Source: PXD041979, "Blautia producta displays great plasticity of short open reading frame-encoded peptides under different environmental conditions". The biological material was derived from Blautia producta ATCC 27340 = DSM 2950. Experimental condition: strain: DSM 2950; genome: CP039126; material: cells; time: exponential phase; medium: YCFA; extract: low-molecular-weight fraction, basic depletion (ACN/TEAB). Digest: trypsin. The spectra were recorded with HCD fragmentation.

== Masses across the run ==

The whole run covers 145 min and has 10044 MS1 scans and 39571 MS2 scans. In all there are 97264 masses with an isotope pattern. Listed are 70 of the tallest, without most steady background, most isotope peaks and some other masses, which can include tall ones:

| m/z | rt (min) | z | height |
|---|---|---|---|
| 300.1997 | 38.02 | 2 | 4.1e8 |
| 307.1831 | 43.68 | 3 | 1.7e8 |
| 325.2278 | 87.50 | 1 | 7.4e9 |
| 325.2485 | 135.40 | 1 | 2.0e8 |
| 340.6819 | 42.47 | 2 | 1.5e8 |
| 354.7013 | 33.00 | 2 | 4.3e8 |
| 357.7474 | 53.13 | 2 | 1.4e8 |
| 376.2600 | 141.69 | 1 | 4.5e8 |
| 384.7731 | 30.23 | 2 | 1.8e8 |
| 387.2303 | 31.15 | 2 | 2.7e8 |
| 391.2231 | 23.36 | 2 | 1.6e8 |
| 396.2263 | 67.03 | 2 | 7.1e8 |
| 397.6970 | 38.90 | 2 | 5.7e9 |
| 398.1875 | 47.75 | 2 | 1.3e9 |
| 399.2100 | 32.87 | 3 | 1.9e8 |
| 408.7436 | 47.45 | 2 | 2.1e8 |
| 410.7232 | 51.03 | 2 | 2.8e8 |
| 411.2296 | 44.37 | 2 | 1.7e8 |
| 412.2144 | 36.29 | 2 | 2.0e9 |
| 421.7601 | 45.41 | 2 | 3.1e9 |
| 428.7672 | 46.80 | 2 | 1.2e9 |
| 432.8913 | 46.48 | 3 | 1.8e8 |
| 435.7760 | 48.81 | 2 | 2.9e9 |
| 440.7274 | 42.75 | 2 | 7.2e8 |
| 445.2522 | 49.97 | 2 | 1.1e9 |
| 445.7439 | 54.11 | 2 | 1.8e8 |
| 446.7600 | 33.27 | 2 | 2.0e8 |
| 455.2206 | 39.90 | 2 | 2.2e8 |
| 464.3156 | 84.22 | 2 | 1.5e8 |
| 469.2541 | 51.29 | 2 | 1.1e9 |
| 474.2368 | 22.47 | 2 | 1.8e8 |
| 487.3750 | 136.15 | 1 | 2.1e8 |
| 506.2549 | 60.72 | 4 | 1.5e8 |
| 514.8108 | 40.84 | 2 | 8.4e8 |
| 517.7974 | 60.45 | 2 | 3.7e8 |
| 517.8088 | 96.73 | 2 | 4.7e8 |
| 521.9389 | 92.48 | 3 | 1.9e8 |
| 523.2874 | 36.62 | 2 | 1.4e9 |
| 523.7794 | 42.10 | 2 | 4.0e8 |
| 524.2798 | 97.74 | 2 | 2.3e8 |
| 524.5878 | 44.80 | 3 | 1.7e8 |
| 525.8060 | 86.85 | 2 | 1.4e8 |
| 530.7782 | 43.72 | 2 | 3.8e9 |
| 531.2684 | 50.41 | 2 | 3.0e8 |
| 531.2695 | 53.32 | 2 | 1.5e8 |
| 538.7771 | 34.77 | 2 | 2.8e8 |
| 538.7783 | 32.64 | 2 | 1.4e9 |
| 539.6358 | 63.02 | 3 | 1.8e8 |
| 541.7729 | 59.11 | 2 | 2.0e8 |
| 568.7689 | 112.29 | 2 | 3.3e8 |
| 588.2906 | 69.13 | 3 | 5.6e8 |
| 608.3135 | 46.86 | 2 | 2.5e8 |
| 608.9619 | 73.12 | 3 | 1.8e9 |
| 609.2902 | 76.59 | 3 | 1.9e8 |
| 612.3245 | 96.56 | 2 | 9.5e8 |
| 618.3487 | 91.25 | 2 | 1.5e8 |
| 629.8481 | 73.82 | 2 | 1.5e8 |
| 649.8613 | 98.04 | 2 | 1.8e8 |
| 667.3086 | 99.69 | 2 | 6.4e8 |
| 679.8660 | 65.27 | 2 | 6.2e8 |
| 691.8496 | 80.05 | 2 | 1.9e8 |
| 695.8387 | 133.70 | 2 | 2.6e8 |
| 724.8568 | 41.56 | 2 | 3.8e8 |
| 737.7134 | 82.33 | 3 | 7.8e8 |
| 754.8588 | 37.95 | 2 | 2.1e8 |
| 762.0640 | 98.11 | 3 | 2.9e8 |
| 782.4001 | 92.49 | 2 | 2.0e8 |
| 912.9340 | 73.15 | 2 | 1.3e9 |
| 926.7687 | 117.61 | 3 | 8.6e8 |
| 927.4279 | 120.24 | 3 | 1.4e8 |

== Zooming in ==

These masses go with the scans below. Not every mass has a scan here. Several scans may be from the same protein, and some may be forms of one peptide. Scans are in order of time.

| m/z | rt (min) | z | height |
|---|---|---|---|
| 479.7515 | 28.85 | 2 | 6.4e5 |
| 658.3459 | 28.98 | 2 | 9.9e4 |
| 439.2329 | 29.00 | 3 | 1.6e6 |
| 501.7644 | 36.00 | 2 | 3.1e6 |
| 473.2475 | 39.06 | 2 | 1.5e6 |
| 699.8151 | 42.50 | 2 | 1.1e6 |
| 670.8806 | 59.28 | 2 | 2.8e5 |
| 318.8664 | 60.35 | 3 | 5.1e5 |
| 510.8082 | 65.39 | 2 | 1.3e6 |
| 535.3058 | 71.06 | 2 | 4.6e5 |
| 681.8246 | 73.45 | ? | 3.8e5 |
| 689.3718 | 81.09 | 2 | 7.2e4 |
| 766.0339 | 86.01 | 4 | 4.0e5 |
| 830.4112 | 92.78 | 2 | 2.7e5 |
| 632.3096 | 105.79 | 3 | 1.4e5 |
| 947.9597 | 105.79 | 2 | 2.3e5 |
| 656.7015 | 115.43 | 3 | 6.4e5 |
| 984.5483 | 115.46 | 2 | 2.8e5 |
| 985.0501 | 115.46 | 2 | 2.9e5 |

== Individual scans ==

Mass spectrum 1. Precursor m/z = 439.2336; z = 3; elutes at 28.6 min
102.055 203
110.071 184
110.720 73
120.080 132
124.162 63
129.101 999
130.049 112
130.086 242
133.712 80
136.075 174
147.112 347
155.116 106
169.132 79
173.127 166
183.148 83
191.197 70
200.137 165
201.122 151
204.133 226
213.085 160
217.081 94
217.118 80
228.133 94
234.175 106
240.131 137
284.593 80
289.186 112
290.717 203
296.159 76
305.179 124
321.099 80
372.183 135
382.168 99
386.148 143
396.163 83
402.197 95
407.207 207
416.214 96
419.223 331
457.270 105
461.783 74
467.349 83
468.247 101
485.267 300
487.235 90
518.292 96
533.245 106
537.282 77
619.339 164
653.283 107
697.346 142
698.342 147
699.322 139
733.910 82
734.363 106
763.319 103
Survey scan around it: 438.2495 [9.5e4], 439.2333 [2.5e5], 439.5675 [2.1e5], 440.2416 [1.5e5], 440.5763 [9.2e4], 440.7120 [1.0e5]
Possible peptides:
1. KENLPDTVNTGK - 99%
From: Efflux RND transporter periplasmic adaptor subunit (GXM18_01075, A0ABX6J290)
Peak identities: 129.101: y1-H2O; 147.112: y1; 419.223: y4; 485.267: b4; 130.086: y1-NH3; 204.133: y2; 407.207: y8-H2O 2+; 102.055: imm. E; 619.339: y6; 697.346: b6; 240.131: b2-H2O; 372.183: b3; 305.179: y3; 734.363: y7; 457.270: a4; 468.247: b4-NH3; 416.214: y8 2+; 518.292: y5; 402.197: y4-NH3

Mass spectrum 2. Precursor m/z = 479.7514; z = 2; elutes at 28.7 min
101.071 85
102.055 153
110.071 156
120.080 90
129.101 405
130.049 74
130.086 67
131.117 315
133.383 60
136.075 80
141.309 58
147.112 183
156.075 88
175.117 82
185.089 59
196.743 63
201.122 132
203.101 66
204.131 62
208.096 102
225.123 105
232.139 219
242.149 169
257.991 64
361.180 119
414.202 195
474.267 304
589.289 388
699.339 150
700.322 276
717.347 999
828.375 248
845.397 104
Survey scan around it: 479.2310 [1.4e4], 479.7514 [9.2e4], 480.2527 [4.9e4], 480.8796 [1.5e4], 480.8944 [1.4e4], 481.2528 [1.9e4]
Possible peptides:
1. LQQDLEGR - 99%
From: Efflux RND transporter periplasmic adaptor subunit (GXM18_01075, A0ABX6J290)
Peak identities: 717.347: y6; 589.289: y5; 474.267: y4; 700.322: y6-NH3; 828.375: y7-NH3; 232.139: y2; 414.202: y7-H2O 2+; 242.149: b2; 102.055: imm. E; 699.339: y6-H2O; 361.180: y3; 225.123: b2-NH3; 845.397: y7; 101.071: imm. Q; 175.117: y1

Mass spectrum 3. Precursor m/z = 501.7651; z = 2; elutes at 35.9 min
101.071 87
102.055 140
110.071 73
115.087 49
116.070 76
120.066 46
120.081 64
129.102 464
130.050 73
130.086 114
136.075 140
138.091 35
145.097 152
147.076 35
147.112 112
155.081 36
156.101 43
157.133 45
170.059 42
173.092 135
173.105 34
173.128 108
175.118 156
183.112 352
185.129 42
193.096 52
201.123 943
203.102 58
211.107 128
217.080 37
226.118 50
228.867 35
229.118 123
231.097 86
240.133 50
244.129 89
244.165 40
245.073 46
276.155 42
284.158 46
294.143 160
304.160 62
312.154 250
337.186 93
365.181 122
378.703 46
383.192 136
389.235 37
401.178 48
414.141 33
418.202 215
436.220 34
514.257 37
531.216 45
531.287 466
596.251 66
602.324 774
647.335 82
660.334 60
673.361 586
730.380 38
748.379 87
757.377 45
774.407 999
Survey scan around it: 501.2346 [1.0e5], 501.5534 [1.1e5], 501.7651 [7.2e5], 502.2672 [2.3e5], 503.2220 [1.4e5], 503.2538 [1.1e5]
Possible peptides:
1. EVTAALNER - 99%
From: Bifunctional protein FolD (folD, A0ABX6J2A6)
Peak identities: 774.407: y7; 201.123: a2; 602.324: y5; 673.361: y6; 531.287: y4; 312.154: b3-H2O; 418.202: y3; 175.118: y1; 145.097: internal-TA-CO; 102.055: a1; 383.192: b4-H2O; 173.092: internal-TA; 211.107: b2-H2O; 229.118: b2; 337.186: y6 2+; 244.129: internal-TAA; 304.160: y2; 226.118: internal-TAA-H2O; 401.178: y3-NH3; 378.703: y7-H2O 2+; 157.133: internal-AL-CO; 757.377: y7-NH3; 185.129: internal-AL; 514.257: y4-NH3; 155.081: internal-TA-H2O

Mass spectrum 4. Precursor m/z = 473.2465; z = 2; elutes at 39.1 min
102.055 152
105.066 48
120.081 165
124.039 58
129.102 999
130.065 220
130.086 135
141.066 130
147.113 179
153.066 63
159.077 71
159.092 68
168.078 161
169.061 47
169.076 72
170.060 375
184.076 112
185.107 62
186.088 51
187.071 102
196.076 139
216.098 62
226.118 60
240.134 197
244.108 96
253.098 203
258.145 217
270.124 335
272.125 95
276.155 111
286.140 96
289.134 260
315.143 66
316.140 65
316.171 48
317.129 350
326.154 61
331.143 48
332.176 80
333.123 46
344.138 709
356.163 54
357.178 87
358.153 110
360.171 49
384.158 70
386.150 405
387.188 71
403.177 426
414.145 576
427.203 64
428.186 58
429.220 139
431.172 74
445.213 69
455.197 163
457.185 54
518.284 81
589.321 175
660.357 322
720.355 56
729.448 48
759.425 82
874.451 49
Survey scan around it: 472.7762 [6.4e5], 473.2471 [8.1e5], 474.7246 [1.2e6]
Possible peptides:
1. ADVAALEEK - 99%
From: Bifunctional protein FolD (folD, A0ABX6J2A6)
Peak identities: 129.102: y1-H2O; 660.357: y6; 258.145: a3; 147.113: y1; 589.321: y5; 102.055: imm. E; 429.220: y8-NH3 2+; 130.086: y1-NH3; 276.155: y2; 187.071: b2; 286.140: b3; 357.178: b4; 759.425: y7; 518.284: y4; 159.077: a2; 387.188: y3-H2O; 874.451: y8; 169.061: b2-H2O

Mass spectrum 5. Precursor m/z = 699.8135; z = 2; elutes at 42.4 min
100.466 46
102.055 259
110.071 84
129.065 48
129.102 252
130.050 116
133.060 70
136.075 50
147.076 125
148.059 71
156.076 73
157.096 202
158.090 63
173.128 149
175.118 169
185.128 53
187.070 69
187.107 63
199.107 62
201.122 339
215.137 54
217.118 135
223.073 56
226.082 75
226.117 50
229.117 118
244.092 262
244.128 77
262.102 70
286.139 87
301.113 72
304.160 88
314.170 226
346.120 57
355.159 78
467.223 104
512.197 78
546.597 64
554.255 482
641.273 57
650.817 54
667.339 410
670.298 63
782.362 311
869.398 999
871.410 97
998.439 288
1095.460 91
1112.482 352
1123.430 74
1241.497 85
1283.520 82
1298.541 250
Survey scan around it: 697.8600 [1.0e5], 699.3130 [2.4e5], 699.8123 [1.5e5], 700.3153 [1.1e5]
Possible peptides:
1. VGENESDISYER selected as M+1 - 99%
From: Bifunctional protein FolD (folD, A0ABX6J2A6)
Peak identities: 869.398: y7; 554.255: y4; 667.339: y5; 1112.482: y9; 201.122: internal-IS; 782.362: y6; 998.439: y8; 244.092: internal-EN; 102.055: imm. E; 129.102: a2; 1298.541: y11; 157.096: b2; 175.118: y1; 173.128: internal-IS-CO; 229.117: internal-DI; 467.223: y3; 1095.460: y9-NH3; 304.160: y2; 286.139: b3; 512.197: b5-NH3; 226.082: internal-EN-H2O; 301.113: internal-GEN; 187.070: internal-GE; 158.090: y1-NH3; 136.075: imm. Y

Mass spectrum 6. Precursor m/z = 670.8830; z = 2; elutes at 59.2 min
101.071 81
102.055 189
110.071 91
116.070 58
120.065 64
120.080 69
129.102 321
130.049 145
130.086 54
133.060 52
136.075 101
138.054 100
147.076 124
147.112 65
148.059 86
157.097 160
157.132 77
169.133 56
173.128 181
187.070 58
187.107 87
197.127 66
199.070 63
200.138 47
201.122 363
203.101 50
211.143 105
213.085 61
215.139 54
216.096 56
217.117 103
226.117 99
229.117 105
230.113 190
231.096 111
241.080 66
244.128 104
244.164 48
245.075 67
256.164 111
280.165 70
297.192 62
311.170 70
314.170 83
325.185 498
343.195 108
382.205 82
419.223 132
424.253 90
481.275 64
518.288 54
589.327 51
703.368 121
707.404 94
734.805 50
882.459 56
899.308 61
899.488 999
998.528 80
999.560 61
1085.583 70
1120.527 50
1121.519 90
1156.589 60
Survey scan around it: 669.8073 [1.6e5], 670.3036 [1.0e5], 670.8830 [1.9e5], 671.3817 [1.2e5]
Possible peptides:
1. GVVSVPVNAVNTGK - 99%
From: Efflux RND transporter periplasmic adaptor subunit (GXM18_01075, A0ABX6J290)
Peak identities: 899.488: y9; 325.185: b4-H2O; 129.102: a2; 157.097: b2; 419.223: y4; 703.368: y7; 256.164: b3; 343.195: b4; 424.253: b5-H2O; 187.107: y2-NH3; 382.205: internal-PVNA; 311.170: internal-PVN; 1085.583: y11; 197.127: internal-VP; 147.112: y1; 481.275: internal-PVNAV; 882.459: y9-NH3; 169.133: internal-VP-CO; 216.096: internal-NT; 130.086: y1-NH3; 518.288: y5; 589.327: y6

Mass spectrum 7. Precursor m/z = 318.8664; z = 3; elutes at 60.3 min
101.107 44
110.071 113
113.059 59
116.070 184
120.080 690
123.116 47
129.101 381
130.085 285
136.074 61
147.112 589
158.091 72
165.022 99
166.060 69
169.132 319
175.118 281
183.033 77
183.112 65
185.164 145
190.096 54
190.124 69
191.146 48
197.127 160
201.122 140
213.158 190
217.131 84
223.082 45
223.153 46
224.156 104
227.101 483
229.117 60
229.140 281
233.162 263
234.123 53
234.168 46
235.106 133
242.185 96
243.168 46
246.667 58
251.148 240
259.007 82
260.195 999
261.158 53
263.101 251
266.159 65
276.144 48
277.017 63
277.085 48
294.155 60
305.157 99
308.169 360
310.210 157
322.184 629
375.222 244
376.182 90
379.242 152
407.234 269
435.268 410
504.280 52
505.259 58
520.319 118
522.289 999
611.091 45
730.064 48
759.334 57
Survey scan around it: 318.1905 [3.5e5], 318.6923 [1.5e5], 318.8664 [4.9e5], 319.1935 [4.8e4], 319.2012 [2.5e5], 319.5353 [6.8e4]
Possible peptides:
1. IHGVLLFR - 99%
From: Bifunctional protein FolD (folD, A0ABX6J2A6)
Peak identities: 120.080: imm. F; 322.184: y2; 435.268: y3; 308.169: b3; 175.118: y1; 407.234: b4; 251.148: b2; 379.242: a4; 520.319: b5; 110.071: imm. H; 305.157: y2-NH3; 158.091: y1-NH3; 294.155: internal-HGV; 223.153: a2

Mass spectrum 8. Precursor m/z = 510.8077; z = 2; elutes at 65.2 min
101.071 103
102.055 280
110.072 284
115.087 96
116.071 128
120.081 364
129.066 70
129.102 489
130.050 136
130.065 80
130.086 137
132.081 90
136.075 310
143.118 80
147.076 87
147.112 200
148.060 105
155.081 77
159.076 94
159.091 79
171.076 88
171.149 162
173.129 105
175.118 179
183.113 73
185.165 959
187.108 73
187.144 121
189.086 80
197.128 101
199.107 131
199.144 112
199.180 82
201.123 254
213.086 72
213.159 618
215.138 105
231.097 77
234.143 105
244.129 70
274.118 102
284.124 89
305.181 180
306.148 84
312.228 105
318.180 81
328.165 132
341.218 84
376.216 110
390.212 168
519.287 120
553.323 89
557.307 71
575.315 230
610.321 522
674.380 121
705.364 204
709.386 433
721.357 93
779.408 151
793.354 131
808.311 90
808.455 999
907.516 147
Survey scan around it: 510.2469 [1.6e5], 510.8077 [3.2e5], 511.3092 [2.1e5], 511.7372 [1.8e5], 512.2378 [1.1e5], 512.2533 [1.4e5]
Possible peptides:
1. IVVVSFAASK - 99%
From: Efflux RND transporter periplasmic adaptor subunit (GXM18_01075, A0ABX6J290)
Peak identities: 808.455: y8; 185.165: a2; 213.159: b2; 610.321: y6; 129.102: y1-H2O; 709.386: y7; 120.081: imm. F; 147.112: y1; 305.181: y3; 171.149: internal-VV-CO; 907.516: y9; 130.086: y1-NH3; 199.144: internal-VV; 376.216: y4; 312.228: b3; 234.143: y2; 159.076: internal-AS; 187.108: internal-VS

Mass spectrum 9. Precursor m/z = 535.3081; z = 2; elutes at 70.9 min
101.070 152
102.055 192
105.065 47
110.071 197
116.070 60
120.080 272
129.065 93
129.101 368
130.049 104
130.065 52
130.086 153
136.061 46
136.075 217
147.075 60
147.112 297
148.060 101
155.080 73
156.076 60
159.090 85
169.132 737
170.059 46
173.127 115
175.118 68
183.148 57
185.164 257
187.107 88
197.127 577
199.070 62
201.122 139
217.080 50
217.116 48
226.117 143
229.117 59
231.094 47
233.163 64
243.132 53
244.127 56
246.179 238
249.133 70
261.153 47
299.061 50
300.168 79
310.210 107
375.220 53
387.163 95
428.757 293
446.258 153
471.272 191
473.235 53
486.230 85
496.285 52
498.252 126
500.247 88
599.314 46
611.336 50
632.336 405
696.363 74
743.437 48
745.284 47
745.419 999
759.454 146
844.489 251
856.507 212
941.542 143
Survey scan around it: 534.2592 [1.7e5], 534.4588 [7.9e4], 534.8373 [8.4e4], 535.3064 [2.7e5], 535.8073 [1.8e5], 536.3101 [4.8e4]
Possible peptides:
1. GAPVIWAEVK - 99%
From: Efflux RND transporter periplasmic adaptor subunit (GXM18_01075, A0ABX6J290)
Peak identities: 745.419: y6; 632.336: y5; 129.101: y1-H2O; 147.112: y1; 844.489: y7; 246.179: y2; 102.055: imm. E; 471.272: y8 2+; 130.086: y1-NH3; 446.258: y4; 101.070: a2; 941.542: y8; 226.117: b3; 310.210: internal-PVI; 387.163: internal-WAE; 129.065: b2; 500.247: internal-IWAE; 486.230: internal-WAEV; 159.090: imm. W; 696.363: internal-PVIWAE; 375.220: y3; 496.285: internal-PVIW

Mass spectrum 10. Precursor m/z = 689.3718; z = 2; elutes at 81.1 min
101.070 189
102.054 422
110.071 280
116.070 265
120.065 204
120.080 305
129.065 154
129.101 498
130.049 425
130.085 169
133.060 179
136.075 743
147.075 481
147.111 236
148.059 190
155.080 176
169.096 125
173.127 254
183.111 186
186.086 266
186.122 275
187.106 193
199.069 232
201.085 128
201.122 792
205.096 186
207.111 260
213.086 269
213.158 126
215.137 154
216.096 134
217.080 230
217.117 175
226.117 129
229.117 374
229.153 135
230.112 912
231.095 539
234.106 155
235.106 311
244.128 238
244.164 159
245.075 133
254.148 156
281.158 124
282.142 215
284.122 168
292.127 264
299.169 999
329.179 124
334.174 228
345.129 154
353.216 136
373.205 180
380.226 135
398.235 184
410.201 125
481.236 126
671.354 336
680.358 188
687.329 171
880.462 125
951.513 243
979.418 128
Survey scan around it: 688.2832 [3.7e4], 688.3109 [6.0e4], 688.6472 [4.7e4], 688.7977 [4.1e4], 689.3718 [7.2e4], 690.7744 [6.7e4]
Possible peptides:
1. QGLQAEFSGIISK - 90%
From: Efflux RND transporter periplasmic adaptor subunit (GXM18_01075, A0ABX6J290)
Peak identities: 299.169: b3; 129.101: y1-H2O; 102.054: imm. E; 120.080: imm. F; 186.086: b2; 292.127: internal-FSG; 951.513: y9; 147.111: y1; 282.142: b3-NH3; 101.070: a1; 680.358: precursor-H2O 2+; 217.117: y2-NH3; 130.085: y1-NH3; 481.236: b5-NH3; 410.201: b4-NH3; 281.158: b3-H2O

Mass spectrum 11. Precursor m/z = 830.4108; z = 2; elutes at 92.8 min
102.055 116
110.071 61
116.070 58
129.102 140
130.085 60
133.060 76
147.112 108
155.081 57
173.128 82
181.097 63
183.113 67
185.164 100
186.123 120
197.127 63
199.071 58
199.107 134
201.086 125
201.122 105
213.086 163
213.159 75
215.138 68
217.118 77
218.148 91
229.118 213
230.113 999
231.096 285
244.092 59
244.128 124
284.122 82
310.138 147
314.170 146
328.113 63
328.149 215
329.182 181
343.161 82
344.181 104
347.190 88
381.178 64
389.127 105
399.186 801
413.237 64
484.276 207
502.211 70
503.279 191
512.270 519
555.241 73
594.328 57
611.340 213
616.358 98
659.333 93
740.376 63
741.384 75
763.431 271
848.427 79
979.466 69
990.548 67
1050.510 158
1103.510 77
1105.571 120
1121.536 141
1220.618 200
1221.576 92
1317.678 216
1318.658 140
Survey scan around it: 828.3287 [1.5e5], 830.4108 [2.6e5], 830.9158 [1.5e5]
Possible peptides:
1. IDNPDDNIFLGVEAK - 90%
From: Efflux RND transporter periplasmic adaptor subunit (GXM18_01075, A0ABX6J290)
Peak identities: 763.431: y7; 1317.678: y12; 229.118: b2; 1220.618: y11; 503.279: y5; 329.182: y3-H2O; 129.102: y1-H2O; 1105.571: y10; 102.055: imm. E; 147.112: y1; 201.122: a2; 616.358: y6; 659.333: y12 2+; 218.148: y2; 347.190: y3; 343.161: b3; 555.241: b5; 990.548: y9; 328.113: internal-PDD; 130.085: y1-NH3

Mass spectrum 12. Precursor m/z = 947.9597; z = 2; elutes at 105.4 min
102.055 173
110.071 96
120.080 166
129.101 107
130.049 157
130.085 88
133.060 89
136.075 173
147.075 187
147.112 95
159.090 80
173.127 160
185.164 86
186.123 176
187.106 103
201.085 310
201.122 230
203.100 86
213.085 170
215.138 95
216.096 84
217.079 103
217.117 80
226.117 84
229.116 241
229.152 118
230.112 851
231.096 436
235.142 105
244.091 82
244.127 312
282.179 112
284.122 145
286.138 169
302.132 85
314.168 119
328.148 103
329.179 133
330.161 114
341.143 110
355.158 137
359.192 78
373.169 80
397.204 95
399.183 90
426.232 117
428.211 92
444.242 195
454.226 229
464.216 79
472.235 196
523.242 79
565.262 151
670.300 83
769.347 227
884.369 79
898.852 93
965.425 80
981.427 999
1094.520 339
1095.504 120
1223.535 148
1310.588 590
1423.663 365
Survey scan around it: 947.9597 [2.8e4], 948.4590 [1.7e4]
Possible peptides:
1. LGDSVISELPDGFTEGMK - 98%
From: Efflux RND transporter periplasmic adaptor subunit (GXM18_01075, A0ABX6J290)
Peak identities: 981.427: y9; 1310.588: y12; 1423.663: y13; 1094.520: y10; 454.226: b5-H2O; 769.347: y7; 472.235: b5; 444.242: a5; 102.055: imm. E; 286.138: b3; 120.080: imm. F; 565.262: y5; 1223.535: y11; 284.122: internal-DSV-H2O; 355.158: b4-H2O; 330.161: internal-ISE; 129.101: y1-H2O; 147.112: y1; 130.085: y1-NH3; 302.132: internal-DSV; 373.169: b4; 884.369: y8; 464.216: y4

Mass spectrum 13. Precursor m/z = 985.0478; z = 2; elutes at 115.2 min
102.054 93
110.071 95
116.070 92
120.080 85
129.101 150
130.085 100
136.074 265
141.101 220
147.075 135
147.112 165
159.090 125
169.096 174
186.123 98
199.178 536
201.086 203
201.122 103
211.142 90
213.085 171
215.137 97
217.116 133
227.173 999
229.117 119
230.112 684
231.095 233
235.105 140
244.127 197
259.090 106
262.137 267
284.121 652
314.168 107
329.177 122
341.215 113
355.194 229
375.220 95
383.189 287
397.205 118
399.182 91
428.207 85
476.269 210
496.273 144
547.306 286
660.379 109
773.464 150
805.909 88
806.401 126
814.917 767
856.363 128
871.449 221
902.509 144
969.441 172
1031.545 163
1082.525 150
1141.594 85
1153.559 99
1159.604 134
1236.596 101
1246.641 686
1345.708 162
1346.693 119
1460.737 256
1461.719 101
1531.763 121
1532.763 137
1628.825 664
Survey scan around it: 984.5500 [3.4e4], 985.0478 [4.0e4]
Possible peptides:
1. ILLPADVSQEELLATIDK selected as M+1 - 99%
From: Bifunctional protein FolD (folD, A0ABX6J2A6)
Peak identities: 227.173: b2; 814.917: y15 2+; 1246.641: y11; 1628.825: y15; 284.121: internal-PAD; 199.178: a2; 383.189: internal-PADV; 547.306: y5; 262.137: y2; 1460.737: y13; 231.095: internal-EE-CO; 871.449: y16 2+; 141.101: internal-PA-CO; 476.269: y4; 244.127: y2-H2O; 169.096: internal-PA; 147.112: y1; 1031.545: y9; 1345.708: y12; 129.101: y1-H2O; 773.464: y7; 902.509: y8; 1532.763: y14 isotope; 1159.604: y10; 806.401: y15-NH3 2+; 1531.763: y14; 229.117: internal-ID; 397.205: internal-LPAD; 660.379: y6; 259.090: internal-EE; 201.122: internal-ID-CO; 130.085: y1-NH3; 215.137: internal-TI; 375.220: y3; 102.054: imm. E; 211.142: internal-LP; 805.909: y15-H2O 2+; 1141.594: y10-H2O

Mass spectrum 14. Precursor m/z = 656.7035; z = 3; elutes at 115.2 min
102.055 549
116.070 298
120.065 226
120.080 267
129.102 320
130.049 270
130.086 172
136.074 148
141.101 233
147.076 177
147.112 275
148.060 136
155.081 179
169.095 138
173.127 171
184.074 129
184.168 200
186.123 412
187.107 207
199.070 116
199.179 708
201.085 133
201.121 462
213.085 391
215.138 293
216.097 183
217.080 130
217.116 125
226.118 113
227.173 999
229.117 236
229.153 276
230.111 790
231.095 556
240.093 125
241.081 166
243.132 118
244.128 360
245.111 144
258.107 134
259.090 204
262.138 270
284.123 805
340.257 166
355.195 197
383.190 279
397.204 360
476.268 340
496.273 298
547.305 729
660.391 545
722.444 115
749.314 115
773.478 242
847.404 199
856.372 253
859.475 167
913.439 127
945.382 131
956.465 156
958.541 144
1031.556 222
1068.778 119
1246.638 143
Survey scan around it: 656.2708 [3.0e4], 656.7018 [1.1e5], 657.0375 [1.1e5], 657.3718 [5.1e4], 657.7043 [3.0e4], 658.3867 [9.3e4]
Possible peptides:
1. ILLPADVSQEELLATIDK - 99%
From: Bifunctional protein FolD (folD, A0ABX6J2A6)
Peak identities: 227.173: b2; 284.123: internal-PAD; 547.305: y5; 199.179: a2; 102.055: imm. E; 660.391: y6; 244.128: y2-H2O; 397.204: internal-LPAD; 476.268: y4; 129.102: y1-H2O; 383.190: internal-PADV; 147.112: y1; 262.138: y2; 773.478: y7; 1031.556: y9; 130.086: y1-NH3; 340.257: b3; 245.111: y2-NH3; 1246.638: y11; 722.444: b7

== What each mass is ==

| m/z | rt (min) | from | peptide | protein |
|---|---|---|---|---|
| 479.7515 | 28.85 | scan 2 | LQQDLEGR | Efflux RND transporter periplasmic adaptor subunit (A0ABX6J290) |
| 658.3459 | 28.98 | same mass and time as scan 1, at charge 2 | KENLPDTVNTGK | Efflux RND transporter periplasmic adaptor subunit (A0ABX6J290) |
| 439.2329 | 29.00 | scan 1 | KENLPDTVNTGK | Efflux RND transporter periplasmic adaptor subunit (A0ABX6J290) |
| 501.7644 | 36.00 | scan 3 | EVTAALNER | folD |
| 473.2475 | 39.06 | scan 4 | ADVAALEEK | folD |
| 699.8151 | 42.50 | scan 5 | VGENESDISYER selected as M+1 | folD |
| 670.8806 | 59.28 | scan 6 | GVVSVPVNAVNTGK | Efflux RND transporter periplasmic adaptor subunit (A0ABX6J290) |
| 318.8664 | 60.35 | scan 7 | IHGVLLFR | folD |
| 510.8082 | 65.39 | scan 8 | IVVVSFAASK | Efflux RND transporter periplasmic adaptor subunit (A0ABX6J290) |
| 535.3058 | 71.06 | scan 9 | GAPVIWAEVK | Efflux RND transporter periplasmic adaptor subunit (A0ABX6J290) |
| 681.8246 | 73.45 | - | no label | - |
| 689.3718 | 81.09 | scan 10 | QGLQAEFSGIISK | Efflux RND transporter periplasmic adaptor subunit (A0ABX6J290) |
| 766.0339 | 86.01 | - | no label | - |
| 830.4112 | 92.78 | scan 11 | IDNPDDNIFLGVEAK | Efflux RND transporter periplasmic adaptor subunit (A0ABX6J290) |
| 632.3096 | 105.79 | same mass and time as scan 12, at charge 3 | LGDSVISELPDGFTEGMK | Efflux RND transporter periplasmic adaptor subunit (A0ABX6J290) |
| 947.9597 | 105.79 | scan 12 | LGDSVISELPDGFTEGMK | Efflux RND transporter periplasmic adaptor subunit (A0ABX6J290) |
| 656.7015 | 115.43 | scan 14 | ILLPADVSQEELLATIDK | folD |
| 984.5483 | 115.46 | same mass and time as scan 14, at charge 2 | ILLPADVSQEELLATIDK | folD |
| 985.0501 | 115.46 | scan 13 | ILLPADVSQEELLATIDK selected as M+1 | folD |

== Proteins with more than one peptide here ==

- Scans 1, 2, 6, 8, 9, 10, 11 and 12: 8 peptides of Efflux RND transporter periplasmic adaptor subunit (GXM18_01075, A0ABX6J290). These scans cover residues 6-17, 33-42, 204-211, 363-375, 445-469, 479-492 and 528-545 of its 565 residues.
- Scans 3, 4, 5, 7, 13 and 14: 5 peptides of Bifunctional protein FolD (folD, A0ABX6J2A6). These scans cover residues 9-17, 20-28, 39-50, 66-83 and 90-97 of its 283 residues.